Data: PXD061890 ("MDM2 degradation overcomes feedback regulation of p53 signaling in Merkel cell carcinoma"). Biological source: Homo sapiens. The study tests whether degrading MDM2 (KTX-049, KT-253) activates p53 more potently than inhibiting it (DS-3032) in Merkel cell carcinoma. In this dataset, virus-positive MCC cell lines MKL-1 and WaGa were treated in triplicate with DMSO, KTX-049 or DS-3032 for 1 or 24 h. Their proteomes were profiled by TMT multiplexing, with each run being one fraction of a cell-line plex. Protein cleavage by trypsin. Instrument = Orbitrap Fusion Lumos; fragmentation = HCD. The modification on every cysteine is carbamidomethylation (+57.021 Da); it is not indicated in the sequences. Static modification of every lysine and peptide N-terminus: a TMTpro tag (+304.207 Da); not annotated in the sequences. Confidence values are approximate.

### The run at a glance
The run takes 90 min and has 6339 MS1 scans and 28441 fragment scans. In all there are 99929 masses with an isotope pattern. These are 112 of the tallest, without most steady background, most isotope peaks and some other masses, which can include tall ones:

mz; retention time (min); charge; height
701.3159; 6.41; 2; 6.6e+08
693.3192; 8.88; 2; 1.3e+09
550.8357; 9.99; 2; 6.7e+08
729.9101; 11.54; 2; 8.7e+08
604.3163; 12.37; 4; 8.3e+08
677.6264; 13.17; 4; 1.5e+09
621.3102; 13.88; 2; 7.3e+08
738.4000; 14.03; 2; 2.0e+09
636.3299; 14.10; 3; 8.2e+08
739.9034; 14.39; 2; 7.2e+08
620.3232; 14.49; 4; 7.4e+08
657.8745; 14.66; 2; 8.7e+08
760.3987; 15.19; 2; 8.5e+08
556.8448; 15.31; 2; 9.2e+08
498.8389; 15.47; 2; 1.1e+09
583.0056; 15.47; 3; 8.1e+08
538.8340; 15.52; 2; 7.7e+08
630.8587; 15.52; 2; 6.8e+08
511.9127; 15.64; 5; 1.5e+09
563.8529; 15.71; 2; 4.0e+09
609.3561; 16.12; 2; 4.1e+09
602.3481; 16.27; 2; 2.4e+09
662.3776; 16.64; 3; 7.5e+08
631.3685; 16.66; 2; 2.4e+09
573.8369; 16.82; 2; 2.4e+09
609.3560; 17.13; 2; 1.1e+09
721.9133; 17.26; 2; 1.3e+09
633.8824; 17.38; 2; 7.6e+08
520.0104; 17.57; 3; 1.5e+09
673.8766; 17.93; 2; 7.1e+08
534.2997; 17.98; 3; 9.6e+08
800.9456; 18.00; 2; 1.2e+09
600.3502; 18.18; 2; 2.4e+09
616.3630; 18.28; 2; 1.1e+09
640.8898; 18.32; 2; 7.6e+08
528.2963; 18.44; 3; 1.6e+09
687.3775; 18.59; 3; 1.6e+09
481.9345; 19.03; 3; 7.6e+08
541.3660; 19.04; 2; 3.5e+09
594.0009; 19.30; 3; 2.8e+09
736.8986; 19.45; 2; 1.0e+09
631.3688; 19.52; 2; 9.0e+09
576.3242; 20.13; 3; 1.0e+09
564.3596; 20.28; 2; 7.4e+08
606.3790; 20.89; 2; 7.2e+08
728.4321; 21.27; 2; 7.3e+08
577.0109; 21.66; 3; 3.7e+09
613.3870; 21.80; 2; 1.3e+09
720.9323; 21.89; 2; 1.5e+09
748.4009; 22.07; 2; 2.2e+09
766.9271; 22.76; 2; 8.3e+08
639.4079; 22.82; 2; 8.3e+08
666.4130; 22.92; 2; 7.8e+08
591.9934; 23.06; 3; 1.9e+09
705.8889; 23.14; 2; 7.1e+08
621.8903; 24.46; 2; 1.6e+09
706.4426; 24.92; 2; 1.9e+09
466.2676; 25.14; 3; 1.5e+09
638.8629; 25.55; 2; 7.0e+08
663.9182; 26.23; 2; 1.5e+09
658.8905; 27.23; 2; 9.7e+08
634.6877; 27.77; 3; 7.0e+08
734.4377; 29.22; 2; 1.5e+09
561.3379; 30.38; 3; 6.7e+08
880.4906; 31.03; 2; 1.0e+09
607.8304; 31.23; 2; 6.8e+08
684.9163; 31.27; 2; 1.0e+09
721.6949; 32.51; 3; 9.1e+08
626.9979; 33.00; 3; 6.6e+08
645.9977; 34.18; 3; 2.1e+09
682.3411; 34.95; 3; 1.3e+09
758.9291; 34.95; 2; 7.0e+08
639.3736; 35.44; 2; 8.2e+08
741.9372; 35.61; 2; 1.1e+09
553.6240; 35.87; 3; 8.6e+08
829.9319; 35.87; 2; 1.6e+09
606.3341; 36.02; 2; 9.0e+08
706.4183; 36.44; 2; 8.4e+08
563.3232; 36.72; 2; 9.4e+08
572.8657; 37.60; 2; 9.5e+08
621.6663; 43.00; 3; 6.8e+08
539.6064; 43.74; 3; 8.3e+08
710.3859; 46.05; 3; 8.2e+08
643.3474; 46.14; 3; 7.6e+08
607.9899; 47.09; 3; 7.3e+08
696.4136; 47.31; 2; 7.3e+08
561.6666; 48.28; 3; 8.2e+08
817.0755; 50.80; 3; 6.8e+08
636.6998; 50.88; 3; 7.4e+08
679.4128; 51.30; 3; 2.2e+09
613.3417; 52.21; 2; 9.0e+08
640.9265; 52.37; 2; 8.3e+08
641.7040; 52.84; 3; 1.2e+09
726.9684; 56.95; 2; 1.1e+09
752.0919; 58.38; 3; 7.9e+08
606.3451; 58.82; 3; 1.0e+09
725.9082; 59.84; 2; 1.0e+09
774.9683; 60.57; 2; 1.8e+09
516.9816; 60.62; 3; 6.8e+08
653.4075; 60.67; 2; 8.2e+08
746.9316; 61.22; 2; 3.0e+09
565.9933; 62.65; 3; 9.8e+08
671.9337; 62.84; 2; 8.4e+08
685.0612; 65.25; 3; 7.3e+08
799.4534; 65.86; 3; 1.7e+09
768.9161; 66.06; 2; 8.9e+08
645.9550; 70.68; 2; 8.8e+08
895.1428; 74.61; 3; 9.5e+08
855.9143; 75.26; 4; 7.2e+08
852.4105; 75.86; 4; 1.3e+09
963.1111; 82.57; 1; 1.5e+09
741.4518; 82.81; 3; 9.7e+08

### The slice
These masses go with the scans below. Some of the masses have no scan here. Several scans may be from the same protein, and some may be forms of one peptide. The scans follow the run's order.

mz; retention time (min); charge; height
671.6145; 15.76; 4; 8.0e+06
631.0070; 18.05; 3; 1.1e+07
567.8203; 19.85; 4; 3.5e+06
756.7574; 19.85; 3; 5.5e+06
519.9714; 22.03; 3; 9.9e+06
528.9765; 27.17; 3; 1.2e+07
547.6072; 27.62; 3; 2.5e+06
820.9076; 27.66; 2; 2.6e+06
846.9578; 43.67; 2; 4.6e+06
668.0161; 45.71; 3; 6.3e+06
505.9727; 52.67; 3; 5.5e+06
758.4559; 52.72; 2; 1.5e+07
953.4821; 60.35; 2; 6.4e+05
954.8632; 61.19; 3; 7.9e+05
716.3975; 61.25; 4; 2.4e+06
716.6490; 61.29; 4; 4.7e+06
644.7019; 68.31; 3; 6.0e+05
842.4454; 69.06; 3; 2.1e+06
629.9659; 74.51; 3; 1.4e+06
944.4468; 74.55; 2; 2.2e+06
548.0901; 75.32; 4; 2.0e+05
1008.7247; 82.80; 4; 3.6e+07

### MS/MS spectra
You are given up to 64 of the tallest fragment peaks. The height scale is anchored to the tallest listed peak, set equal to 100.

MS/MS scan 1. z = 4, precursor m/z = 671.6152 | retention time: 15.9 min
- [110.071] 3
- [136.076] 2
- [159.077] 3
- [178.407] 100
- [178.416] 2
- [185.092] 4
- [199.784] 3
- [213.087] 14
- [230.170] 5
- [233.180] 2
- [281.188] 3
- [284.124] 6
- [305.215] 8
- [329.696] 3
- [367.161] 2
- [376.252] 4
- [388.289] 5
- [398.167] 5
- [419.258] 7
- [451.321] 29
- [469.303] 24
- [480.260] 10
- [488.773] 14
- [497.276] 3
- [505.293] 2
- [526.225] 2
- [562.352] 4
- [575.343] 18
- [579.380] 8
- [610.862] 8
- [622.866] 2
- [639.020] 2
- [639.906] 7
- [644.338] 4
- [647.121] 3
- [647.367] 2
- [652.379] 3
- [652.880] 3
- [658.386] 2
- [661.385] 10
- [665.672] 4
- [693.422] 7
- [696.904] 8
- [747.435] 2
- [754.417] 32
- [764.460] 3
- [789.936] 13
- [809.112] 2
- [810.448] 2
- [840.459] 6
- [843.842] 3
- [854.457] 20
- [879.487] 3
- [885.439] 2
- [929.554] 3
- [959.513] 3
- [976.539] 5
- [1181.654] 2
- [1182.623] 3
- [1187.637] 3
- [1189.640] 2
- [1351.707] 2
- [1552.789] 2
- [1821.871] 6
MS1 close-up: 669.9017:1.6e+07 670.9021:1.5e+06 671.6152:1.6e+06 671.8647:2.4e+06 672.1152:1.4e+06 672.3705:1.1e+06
Ranked matches:
1. AEKPDATADAEPDANQK, probability 99%
Source protein: Msx2-interacting protein (SPEN, Q96T58)
Peaks accounted for: 185.092 = int PD-CO | 213.087 = int PD | 284.124 = int PDA | 305.215 = whole tag | 376.252 = b1 | 398.167 = int PDAN | 451.321 = y1 | 469.303 = b3^2 | 480.260 = y6-NH3^2 | 488.773 = y6^2 | 505.293 = b2 | 526.225 = int PDANQ | 562.352 = y2-NH3 | 575.343 = b5^2 | 579.380 = y2 | 610.862 = b6^2 | 652.379 = b7-H2O^2 | 652.880 = b7-H2O^2 isotope | 661.385 = b7^2 | 693.422 = y3 | 696.904 = b8^2 | 747.435 = y4-NH3 | 754.417 = b9^2 | 764.460 = y4 | 789.936 = b10^2 | 854.457 = b11^2 | 879.487 = y5 | 959.513 = y6-NH3 | 976.539 = y6

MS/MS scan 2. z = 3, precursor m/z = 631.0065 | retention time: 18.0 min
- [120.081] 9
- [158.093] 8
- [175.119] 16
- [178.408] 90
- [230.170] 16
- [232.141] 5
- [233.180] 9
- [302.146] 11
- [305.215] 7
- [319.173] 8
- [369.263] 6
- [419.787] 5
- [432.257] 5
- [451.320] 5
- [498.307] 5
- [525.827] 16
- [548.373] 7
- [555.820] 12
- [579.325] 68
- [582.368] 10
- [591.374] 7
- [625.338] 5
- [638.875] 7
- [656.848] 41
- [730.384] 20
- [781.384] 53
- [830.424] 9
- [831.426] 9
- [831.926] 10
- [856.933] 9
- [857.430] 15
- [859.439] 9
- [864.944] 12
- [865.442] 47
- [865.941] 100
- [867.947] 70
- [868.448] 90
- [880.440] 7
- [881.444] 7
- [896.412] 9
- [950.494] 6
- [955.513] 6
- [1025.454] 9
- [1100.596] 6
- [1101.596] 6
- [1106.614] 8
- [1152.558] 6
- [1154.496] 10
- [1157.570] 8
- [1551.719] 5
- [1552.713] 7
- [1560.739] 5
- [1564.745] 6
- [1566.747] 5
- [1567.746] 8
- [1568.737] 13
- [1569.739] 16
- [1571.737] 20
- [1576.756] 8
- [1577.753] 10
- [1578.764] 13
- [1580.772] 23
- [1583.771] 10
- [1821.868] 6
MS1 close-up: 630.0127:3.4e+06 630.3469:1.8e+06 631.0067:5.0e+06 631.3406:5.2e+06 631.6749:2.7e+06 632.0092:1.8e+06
Ranked matches:
1. KEEDSDFISGR, probability 99%
Source protein: Msx2-interacting protein (SPEN, Q96T58)
Peaks accounted for: 120.081 = imm(F) | 158.093 = y1-NH3 | 175.119 = y1 | 232.141 = y2 | 302.146 = y3-NH3 | 305.215 = whole tag | 319.173 = y3 | 369.263 = b1^2 | 432.257 = y4 | 498.307 = b3^2 | 555.820 = b4^2 | 579.325 = y5 | 625.338 = prec-NH3^3 | 656.848 = b6^2 | 730.384 = b7^2 | 781.384 = y7 | 896.412 = y8 | 1025.454 = y9 | 1154.496 = y10

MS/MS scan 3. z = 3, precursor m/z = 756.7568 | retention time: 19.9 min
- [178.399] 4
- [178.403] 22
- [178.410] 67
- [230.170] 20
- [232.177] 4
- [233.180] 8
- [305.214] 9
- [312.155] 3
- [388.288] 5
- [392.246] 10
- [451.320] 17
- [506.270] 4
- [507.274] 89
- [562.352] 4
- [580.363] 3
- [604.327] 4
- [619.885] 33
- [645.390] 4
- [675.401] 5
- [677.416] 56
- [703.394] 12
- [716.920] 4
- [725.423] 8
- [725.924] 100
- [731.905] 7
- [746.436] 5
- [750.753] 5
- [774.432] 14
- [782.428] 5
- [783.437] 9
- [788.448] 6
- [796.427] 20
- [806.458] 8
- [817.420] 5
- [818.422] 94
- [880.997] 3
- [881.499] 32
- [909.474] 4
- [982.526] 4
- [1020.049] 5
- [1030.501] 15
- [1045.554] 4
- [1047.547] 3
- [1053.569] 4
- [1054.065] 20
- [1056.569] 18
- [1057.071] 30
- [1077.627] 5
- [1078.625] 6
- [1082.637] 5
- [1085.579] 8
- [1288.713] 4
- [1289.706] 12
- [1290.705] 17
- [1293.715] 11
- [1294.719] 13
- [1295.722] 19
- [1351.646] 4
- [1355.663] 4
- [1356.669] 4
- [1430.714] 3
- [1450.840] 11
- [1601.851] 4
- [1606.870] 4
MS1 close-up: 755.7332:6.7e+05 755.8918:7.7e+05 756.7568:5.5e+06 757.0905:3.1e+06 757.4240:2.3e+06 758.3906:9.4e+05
Ranked matches:
1. SDPVDPDKEPEK, probability 99%
Source protein: Msx2-interacting protein (SPEN, Q96T58)
Peaks accounted for: 305.214 = whole tag | 312.155 = int DPV | 392.246 = b1 | 451.320 = y1 | 507.274 = b2 | 562.352 = y2-H2O | 580.363 = y2 | 604.327 = b3 | 619.885 = y5^2 | 645.390 = int PDK | 675.401 = a4 | 677.416 = y3 | 703.394 = b4 | 716.920 = y7-H2O^2 | 725.924 = y7^2 | 731.905 = b8^2 | 750.753 = prec-H2O^3 | 774.432 = y8-H2O^2 | 783.437 = y8^2 | 788.448 = y4-H2O | 796.427 = b9^2 | 806.458 = y4 | 818.422 = b5 | 881.499 = y10^2 | 909.474 = b11^2 | 1030.501 = b7 | 1450.840 = y7

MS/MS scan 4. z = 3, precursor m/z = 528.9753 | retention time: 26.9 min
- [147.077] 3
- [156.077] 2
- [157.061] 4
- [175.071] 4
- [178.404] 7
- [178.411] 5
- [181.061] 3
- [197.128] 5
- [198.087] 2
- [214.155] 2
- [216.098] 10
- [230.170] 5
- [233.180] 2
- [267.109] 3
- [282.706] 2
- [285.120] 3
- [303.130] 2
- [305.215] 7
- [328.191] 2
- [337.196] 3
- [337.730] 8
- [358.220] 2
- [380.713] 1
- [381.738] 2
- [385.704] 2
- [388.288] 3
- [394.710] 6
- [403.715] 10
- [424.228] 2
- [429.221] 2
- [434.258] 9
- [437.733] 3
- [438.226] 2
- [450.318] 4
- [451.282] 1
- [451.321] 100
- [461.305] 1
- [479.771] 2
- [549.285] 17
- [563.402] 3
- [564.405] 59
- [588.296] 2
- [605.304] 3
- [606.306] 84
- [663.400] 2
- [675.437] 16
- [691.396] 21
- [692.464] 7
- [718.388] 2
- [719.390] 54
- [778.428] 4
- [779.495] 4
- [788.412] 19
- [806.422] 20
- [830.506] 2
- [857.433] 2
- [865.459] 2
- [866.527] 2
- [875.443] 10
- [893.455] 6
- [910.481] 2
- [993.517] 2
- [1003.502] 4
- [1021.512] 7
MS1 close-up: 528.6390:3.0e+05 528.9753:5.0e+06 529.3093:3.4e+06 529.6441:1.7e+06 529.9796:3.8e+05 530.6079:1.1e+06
Ranked matches:
1. EDGLSSQLK, probability 99%
Source protein: Msx2-interacting protein (SPEN, Q96T58)
Peaks accounted for: 147.077 = int SS-CO | 157.061 = int SS-H2O | 175.071 = int SS | 198.087 = int SQ-H2O | 216.098 = int SQ | 282.706 = y2^2 | 285.120 = int SSQ-H2O | 303.130 = int SSQ | 305.215 = whole tag | 381.738 = y4-NH3^2 | 434.258 = b1 | 451.321 = y1 | 549.285 = b2 | 564.405 = y2 | 588.296 = b3-H2O | 606.306 = b3 | 675.437 = y3-NH3 | 691.396 = a4 | 692.464 = y3 | 719.390 = b4 | 778.428 = a5 | 779.495 = y4 | 788.412 = b5-H2O | 806.422 = b5 | 865.459 = a6 | 866.527 = y5 | 875.443 = b6-H2O | 893.455 = b6 | 993.517 = a7 | 1003.502 = b7-H2O | 1021.512 = b7

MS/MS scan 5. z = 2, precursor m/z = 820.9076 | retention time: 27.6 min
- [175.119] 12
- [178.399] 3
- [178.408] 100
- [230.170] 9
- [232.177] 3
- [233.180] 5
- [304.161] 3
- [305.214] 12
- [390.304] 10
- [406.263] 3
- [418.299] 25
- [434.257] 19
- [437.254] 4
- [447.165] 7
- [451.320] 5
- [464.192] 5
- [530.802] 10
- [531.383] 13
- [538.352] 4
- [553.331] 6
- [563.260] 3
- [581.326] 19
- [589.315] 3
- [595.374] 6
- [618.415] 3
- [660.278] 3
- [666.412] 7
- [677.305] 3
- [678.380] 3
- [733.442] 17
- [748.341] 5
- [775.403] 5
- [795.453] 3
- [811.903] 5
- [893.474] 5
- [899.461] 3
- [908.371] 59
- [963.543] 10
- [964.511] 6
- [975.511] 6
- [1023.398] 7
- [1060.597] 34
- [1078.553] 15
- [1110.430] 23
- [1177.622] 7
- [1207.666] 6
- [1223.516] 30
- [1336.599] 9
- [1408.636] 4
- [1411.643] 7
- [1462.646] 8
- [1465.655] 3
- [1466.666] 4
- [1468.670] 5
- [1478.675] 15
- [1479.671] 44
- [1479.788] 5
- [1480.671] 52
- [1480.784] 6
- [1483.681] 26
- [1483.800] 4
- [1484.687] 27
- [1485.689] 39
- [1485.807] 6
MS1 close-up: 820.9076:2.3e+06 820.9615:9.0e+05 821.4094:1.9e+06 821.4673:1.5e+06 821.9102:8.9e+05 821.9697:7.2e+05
Ranked matches:
1. LLSDCANVCER, probability 99%
Source protein: Beta-crystallin A2 (CRYBA2, P53672)
Peaks accounted for: 175.119 = y1 | 304.161 = y2 | 305.214 = whole tag | 390.304 = a1 | 418.299 = b1 | 447.165 = y3-NH3 | 464.192 = y3 | 531.383 = b2 | 563.260 = y4 | 618.415 = b3 | 660.278 = y5-NH3 | 677.305 = y5 | 733.442 = b4 | 748.341 = y6 | 811.903 = prec-H2O^2 | 893.474 = b5 | 908.371 = y7 | 964.511 = b6 | 1023.398 = y8 | 1078.553 = b7 | 1110.430 = y9 | 1177.622 = b8 | 1223.516 = y10

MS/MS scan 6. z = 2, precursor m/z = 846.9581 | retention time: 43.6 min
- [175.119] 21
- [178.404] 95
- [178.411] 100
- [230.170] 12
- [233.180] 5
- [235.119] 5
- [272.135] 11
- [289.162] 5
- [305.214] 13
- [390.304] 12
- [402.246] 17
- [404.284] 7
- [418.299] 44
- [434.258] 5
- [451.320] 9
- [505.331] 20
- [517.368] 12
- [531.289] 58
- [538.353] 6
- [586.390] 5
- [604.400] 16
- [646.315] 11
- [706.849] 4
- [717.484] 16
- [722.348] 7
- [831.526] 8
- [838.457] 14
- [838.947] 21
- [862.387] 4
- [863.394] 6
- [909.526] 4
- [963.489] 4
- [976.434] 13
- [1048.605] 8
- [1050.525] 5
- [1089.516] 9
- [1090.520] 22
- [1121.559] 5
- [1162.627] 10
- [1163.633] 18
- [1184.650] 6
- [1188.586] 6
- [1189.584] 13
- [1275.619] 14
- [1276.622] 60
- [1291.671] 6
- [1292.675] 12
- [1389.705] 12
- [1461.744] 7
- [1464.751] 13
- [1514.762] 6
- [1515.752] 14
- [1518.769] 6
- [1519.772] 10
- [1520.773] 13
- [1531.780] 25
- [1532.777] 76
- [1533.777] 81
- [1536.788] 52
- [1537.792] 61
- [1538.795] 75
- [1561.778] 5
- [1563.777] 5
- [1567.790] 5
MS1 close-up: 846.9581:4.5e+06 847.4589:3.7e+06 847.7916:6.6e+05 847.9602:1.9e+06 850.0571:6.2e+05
Ranked matches:
1. LSVLNSEDELNR, probability 99%
Source protein: Msx2-interacting protein (SPEN, Q96T58)
Peaks accounted for: 175.119 = y1 | 272.135 = y2-NH3 | 289.162 = y2 | 305.214 = whole tag | 390.304 = a1 | 402.246 = y3 | 418.299 = b1 | 505.331 = b2 | 531.289 = y4 | 586.390 = b3-H2O | 604.400 = b3 | 646.315 = y5 | 717.484 = b4 | 831.526 = b5 | 862.387 = y7 | 976.434 = y8 | 1089.516 = y9 | 1162.627 = b8 | 1188.586 = y10 | 1275.619 = y11 | 1291.671 = b9

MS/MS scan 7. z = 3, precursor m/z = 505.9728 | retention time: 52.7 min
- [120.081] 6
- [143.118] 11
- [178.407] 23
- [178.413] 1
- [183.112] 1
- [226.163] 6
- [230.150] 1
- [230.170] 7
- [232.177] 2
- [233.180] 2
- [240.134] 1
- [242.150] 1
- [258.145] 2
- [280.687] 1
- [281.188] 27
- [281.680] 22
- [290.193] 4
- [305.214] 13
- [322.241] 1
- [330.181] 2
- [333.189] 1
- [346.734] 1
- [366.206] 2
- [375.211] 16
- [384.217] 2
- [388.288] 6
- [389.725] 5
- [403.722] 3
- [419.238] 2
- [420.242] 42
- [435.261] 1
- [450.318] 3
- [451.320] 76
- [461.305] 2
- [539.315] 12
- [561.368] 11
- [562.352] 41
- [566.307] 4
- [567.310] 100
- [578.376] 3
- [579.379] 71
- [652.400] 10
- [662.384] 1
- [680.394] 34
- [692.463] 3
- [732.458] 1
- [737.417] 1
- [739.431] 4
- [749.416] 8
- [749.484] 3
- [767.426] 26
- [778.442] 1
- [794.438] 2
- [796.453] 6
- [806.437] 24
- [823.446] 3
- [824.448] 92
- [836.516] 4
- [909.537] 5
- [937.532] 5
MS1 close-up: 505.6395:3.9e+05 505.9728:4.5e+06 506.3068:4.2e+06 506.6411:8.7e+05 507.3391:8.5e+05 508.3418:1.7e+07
Ranked matches:
1. DFLSGIQK, probability 99%
Source protein: Phosphatidylinositol 3,4,5-trisphosphate 5-phosphatase 2 (INPPL1, O15357)
Peaks accounted for: 120.081 = imm(F) | 226.163 = y1^2 | 240.134 = int LSG-H2O | 242.150 = int IQ | 258.145 = int LSG | 281.680 = y2-NH3^2 | 290.193 = y2^2 | 305.214 = whole tag | 346.734 = y3^2 | 420.242 = b1 | 451.320 = y1 | 539.315 = a2 | 561.368 = y2-H2O | 562.352 = y2-NH3 | 567.310 = b2 | 579.379 = y2 | 652.400 = a3 | 662.384 = b3-H2O | 680.394 = b3 | 692.463 = y3 | 732.458 = y4-NH3 | 739.431 = a4 | 749.416 = b4-H2O | 749.484 = y4 | 767.426 = b4 | 796.453 = a5 | 806.437 = b5-H2O | 824.448 = b5 | 836.516 = y5 | 909.537 = a6 | 937.532 = b6

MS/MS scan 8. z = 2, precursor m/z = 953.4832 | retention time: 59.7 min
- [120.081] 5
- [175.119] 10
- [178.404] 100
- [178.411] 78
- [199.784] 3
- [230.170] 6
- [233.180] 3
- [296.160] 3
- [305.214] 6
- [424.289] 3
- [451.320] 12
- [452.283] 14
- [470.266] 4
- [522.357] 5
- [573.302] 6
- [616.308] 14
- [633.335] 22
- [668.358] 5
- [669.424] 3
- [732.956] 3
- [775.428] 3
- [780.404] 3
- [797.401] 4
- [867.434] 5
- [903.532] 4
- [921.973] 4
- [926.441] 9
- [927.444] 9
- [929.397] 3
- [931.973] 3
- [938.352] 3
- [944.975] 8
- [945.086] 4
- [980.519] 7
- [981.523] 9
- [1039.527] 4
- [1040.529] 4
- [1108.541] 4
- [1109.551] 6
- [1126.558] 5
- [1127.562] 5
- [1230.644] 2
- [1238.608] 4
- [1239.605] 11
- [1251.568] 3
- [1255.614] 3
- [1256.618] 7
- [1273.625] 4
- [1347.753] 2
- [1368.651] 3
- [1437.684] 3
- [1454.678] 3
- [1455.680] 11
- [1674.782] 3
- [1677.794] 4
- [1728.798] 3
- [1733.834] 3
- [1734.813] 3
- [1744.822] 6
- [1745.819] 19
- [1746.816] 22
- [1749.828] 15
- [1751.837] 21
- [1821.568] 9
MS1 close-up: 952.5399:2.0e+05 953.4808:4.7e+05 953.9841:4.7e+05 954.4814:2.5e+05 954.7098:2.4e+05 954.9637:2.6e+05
Ranked matches:
1. FSEEEISFPPTYR, probability 99%
Source protein: Phosphatidylinositol 3,4,5-trisphosphate 5-phosphatase 2 (INPPL1, O15357)
Peaks accounted for: 120.081 = imm(F) | 175.119 = y1 | 296.160 = int PPT | 305.214 = whole tag | 424.289 = a1 | 452.283 = b1 | 616.308 = y5-NH3 | 633.335 = y5 | 668.358 = b3 | 780.404 = y6 | 797.401 = b4 | 867.434 = y7 | 926.441 = b5 | 927.444 = b5 isotope | 944.975 = prec-NH3^2 | 980.519 = y8 | 1039.527 = b6 | 1040.529 = b6 isotope | 1108.541 = b7-H2O | 1126.558 = b7 | 1127.562 = b7 isotope | 1238.608 = y10 | 1255.614 = b8-H2O | 1273.625 = b8 | 1454.678 = y12

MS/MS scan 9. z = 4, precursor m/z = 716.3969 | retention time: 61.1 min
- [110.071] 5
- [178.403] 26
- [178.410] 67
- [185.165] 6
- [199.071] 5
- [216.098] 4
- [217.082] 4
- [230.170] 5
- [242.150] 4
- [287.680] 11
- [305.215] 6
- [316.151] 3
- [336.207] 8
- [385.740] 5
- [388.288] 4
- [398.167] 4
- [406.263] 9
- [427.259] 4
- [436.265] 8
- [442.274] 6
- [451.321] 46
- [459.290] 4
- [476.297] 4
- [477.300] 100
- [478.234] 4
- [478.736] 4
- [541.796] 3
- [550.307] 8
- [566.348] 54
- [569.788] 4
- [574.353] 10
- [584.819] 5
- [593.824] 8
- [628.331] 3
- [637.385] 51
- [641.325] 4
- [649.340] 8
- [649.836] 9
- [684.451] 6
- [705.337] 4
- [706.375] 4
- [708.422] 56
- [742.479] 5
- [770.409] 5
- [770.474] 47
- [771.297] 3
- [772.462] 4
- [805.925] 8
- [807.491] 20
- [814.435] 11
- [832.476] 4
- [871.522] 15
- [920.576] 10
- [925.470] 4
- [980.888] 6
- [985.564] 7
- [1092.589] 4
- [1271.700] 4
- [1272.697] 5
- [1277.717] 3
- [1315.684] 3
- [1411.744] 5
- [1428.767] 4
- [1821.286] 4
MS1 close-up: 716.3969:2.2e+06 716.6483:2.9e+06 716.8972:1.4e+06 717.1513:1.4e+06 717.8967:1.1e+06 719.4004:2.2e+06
Ranked matches:
1. TAPPVTNNSEIQASEVLVAADK, probability 99%
Source protein: Msx2-interacting protein (SPEN, Q96T58)
Peaks accounted for: 199.071 = int SE-H2O | 216.098 = int TN | 217.082 = int SE | 242.150 = int IQ | 305.215 = whole tag | 316.151 = int SEV | 406.263 = b1 | 451.321 = y1 | 459.290 = b2-H2O | 477.300 = b2 | 566.348 = y2 | 574.353 = b3 | 637.385 = y3 | 708.422 = y4 | 742.479 = a5 | 770.474 = b5 | 807.491 = y5 | 871.522 = b6 | 920.576 = y6 | 985.564 = b7 | 1315.684 = b10 | 1411.744 = b11-NH3 | 1428.767 = b11

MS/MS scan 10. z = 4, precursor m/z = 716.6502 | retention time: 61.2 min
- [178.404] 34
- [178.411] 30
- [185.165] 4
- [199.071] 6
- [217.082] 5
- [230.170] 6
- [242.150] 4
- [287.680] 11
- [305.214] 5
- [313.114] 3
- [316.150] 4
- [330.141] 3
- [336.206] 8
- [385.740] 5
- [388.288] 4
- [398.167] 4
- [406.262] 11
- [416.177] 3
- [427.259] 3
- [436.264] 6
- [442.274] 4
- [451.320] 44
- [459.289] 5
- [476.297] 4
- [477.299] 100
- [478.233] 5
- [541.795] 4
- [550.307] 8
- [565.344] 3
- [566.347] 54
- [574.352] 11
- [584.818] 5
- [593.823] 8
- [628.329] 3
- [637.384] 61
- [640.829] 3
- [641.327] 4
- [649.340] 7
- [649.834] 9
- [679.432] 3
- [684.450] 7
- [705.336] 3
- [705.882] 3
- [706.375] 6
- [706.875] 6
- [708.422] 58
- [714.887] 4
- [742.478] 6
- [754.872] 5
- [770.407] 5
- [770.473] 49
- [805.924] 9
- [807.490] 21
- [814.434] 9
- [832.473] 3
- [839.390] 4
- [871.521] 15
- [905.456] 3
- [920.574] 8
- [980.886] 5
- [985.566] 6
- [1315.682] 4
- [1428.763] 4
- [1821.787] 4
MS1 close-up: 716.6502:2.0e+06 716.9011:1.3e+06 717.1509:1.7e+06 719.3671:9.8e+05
Ranked matches:
1. TAPPVTNNSEIQASEVLVAADK selected as M+1, probability 99%
Source protein: Msx2-interacting protein (SPEN, Q96T58)
Peaks accounted for: 199.071 = int SE-H2O | 217.082 = int SE | 242.150 = int IQ | 305.214 = whole tag | 316.150 = int SEV | 330.141 = int TNN | 406.262 = b1 | 416.177 = int QASE | 451.320 = y1 | 459.289 = b2-H2O | 477.299 = b2 | 566.347 = y2 | 574.352 = b3 | 637.384 = y3 | 708.422 = y4 | 742.478 = a5 | 770.473 = b5 | 807.490 = y5 | 871.521 = b6 | 920.574 = y6 | 985.566 = b7 | 1315.682 = b10 | 1428.763 = b11

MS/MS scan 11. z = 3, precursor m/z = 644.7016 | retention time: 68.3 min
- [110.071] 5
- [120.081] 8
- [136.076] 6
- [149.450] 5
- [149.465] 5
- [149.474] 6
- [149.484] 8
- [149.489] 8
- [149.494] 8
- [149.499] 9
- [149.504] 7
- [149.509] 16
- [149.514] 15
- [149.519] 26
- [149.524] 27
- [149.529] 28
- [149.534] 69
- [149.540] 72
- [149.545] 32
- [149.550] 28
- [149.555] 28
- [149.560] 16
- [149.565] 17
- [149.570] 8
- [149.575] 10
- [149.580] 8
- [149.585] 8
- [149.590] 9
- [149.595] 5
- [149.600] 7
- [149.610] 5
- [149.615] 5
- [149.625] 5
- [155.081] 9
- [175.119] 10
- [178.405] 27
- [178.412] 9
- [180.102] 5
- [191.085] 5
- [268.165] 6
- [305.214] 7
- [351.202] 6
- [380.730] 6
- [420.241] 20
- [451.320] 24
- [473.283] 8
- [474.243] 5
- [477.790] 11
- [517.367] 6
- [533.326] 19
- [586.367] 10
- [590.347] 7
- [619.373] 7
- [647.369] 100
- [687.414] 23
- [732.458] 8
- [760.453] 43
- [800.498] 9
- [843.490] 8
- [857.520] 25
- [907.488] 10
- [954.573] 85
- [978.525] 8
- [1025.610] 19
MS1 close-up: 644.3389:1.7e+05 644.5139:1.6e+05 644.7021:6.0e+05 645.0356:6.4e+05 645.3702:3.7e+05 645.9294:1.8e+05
Ranked matches:
1. DLNLM[Oxidation]APGLTIQAVR, probability 99%
Source protein: Erlin-1 (ERLIN1, O75477)
Peaks accounted for: 175.119 = y1 | 268.165 = int PGL | 305.214 = whole tag | 420.241 = b1 | 473.283 = y4 | 477.790 = y9^2 | 533.326 = b2 | 586.367 = y5 | 619.373 = a3 | 647.369 = b3 | 687.414 = y6 | 732.458 = a4 | 760.453 = b4 | 800.498 = y7 | 843.490 = b5-CH4SO | 857.520 = y8 | 907.488 = b5 | 954.573 = y9 | 978.525 = b6 | 1025.610 = y10

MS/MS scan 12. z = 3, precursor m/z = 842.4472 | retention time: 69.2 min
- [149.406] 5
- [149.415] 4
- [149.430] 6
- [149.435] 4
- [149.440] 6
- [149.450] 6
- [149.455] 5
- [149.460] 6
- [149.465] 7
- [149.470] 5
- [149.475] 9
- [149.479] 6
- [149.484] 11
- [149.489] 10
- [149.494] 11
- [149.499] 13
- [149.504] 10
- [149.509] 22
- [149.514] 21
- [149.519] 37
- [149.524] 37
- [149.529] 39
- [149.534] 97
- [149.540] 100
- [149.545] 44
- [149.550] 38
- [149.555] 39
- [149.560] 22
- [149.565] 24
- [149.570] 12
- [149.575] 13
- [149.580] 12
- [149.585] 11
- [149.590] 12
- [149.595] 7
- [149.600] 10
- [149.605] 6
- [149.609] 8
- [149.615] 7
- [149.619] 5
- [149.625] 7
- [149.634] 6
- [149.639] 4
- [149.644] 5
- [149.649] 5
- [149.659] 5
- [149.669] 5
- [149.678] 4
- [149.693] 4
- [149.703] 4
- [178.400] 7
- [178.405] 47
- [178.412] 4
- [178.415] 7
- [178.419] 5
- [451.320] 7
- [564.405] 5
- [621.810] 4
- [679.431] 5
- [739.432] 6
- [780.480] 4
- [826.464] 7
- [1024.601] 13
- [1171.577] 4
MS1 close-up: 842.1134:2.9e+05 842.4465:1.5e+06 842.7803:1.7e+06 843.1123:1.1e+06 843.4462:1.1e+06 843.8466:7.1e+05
Ranked matches:
1. LSSFSCGQASATPFTDIK, probability 90%
Source protein: Maternal embryonic leucine zipper kinase (MELK, Q14680)
Peaks accounted for: 451.320 = y1 | 564.405 = y2 | 679.431 = y3 | 739.432 = b4 | 780.480 = y4 | 826.464 = b5 | 1024.601 = y6 | 1171.577 = b8

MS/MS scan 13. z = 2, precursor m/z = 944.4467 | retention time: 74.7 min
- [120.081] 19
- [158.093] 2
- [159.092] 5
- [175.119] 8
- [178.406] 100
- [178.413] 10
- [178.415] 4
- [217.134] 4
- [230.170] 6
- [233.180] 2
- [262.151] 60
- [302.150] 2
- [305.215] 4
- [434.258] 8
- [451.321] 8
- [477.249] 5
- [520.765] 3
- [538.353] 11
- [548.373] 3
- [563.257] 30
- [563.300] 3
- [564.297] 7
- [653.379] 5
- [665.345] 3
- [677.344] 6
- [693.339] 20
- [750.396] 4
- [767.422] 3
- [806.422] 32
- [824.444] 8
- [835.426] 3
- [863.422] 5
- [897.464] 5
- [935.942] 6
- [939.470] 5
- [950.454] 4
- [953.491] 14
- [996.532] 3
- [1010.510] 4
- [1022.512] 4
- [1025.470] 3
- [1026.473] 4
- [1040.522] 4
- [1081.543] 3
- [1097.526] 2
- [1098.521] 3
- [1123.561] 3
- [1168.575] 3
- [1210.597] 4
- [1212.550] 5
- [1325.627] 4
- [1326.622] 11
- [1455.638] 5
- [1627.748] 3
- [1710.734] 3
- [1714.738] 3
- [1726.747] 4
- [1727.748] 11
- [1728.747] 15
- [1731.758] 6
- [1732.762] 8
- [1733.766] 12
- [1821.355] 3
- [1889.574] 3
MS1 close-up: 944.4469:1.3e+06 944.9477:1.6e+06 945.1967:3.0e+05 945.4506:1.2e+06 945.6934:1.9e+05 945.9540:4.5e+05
Ranked matches:
1. EENWSFLDWDSR, probability 99%
Source protein: Msx2-interacting protein (SPEN, Q96T58)
Peaks accounted for: 120.081 = imm(F) | 158.093 = y1-NH3 | 159.092 = imm(W) | 175.119 = y1 | 262.151 = y2 | 305.215 = whole tag | 434.258 = b1 | 563.257 = y4 | 563.300 = b2 | 677.344 = b3 | 835.426 = a4 | 863.422 = b4 | 950.454 = b5 | 1025.470 = y8 | 1097.526 = b6 | 1098.521 = b6 isotope | 1210.597 = b7 | 1325.627 = b8

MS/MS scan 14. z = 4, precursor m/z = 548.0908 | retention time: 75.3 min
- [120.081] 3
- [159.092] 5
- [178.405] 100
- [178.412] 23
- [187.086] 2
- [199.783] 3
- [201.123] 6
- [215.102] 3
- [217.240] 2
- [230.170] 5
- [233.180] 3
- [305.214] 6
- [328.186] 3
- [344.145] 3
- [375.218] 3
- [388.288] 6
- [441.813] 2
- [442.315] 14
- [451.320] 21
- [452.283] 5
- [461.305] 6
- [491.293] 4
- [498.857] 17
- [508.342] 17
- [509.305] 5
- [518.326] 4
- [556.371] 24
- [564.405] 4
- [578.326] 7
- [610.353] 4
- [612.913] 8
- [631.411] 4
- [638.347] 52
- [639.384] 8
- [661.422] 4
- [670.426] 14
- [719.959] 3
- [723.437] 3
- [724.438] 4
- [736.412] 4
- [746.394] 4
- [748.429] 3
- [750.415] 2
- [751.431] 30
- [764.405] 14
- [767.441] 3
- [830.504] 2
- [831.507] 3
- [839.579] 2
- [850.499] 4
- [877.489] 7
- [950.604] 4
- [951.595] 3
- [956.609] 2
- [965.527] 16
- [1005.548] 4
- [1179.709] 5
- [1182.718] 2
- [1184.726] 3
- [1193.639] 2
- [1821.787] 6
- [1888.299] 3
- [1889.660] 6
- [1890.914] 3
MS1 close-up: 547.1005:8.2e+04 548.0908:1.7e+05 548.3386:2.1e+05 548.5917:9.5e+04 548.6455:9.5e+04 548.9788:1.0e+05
Ranked matches:
1. FGEIVDIDIKK, probability 99%
Source protein: Msx2-interacting protein (SPEN, Q96T58)
Peaks accounted for: 120.081 = imm(F) | 215.102 = int VD | 305.214 = whole tag | 328.186 = int IVD | 344.145 = int DID | 442.315 = y2^2 | 451.320 = y1 | 452.283 = b1 | 491.293 = b2-H2O | 498.857 = y3^2 | 509.305 = b2 | 556.371 = y4^2 | 610.353 = a3 | 612.913 = y5^2 | 638.347 = b3 | 661.422 = y6-H2O^2 | 670.426 = y6^2 | 719.959 = y7^2 | 723.437 = a4 | 751.431 = b4 | 850.499 = b5 | 965.527 = b6 | 1193.639 = b8

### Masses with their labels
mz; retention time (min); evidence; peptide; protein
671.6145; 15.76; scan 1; AEKPDATADAEPDANQK; SPEN
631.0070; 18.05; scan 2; KEEDSDFISGR; SPEN
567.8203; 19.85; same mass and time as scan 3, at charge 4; SDPVDPDKEPEK; SPEN
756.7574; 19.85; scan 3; SDPVDPDKEPEK; SPEN
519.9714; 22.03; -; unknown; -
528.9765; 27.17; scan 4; EDGLSSQLK; SPEN
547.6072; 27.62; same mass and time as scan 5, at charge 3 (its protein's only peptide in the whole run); LLSDCANVCER; CRYBA2 (rests on one peptide)
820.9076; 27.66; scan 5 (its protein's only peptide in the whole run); LLSDCANVCER; CRYBA2 (rests on one peptide)
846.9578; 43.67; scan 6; LSVLNSEDELNR; SPEN
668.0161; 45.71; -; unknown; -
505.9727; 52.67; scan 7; DFLSGIQK; INPPL1
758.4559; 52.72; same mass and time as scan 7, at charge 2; DFLSGIQK; INPPL1
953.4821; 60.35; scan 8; FSEEEISFPPTYR; INPPL1
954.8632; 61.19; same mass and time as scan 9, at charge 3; TAPPVTNNSEIQASEVLVAADK; SPEN
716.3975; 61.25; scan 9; TAPPVTNNSEIQASEVLVAADK; SPEN
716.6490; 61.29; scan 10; TAPPVTNNSEIQASEVLVAADK selected as M+1; SPEN
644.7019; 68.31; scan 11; DLNLM[Oxidation]APGLTIQAVR; ERLIN1
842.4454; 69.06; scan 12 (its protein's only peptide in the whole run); LSSFSCGQASATPFTDIK; MELK (rests on one peptide)
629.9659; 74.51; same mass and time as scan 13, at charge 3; EENWSFLDWDSR; SPEN
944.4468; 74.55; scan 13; EENWSFLDWDSR; SPEN
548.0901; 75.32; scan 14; FGEIVDIDIKK; SPEN
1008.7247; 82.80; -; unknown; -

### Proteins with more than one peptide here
- Scans 1, 2, 3, 4, 6, 9, 10, 13 and 14: 8 peptides of Msx2-interacting protein (SPEN, Q96T58). These scans cover residues 461-471, 1328-1339, 1459-1470, 1549-1559, 1774-1790, 2130-2150 and 2586-2607 of its 3664 residues.
- Scans 7 and 8: 2 peptides of Phosphatidylinositol 3,4,5-trisphosphate 5-phosphatase 2 (INPPL1, O15357). These scans cover residues 273-280 and 650-662 of its 1258 residues.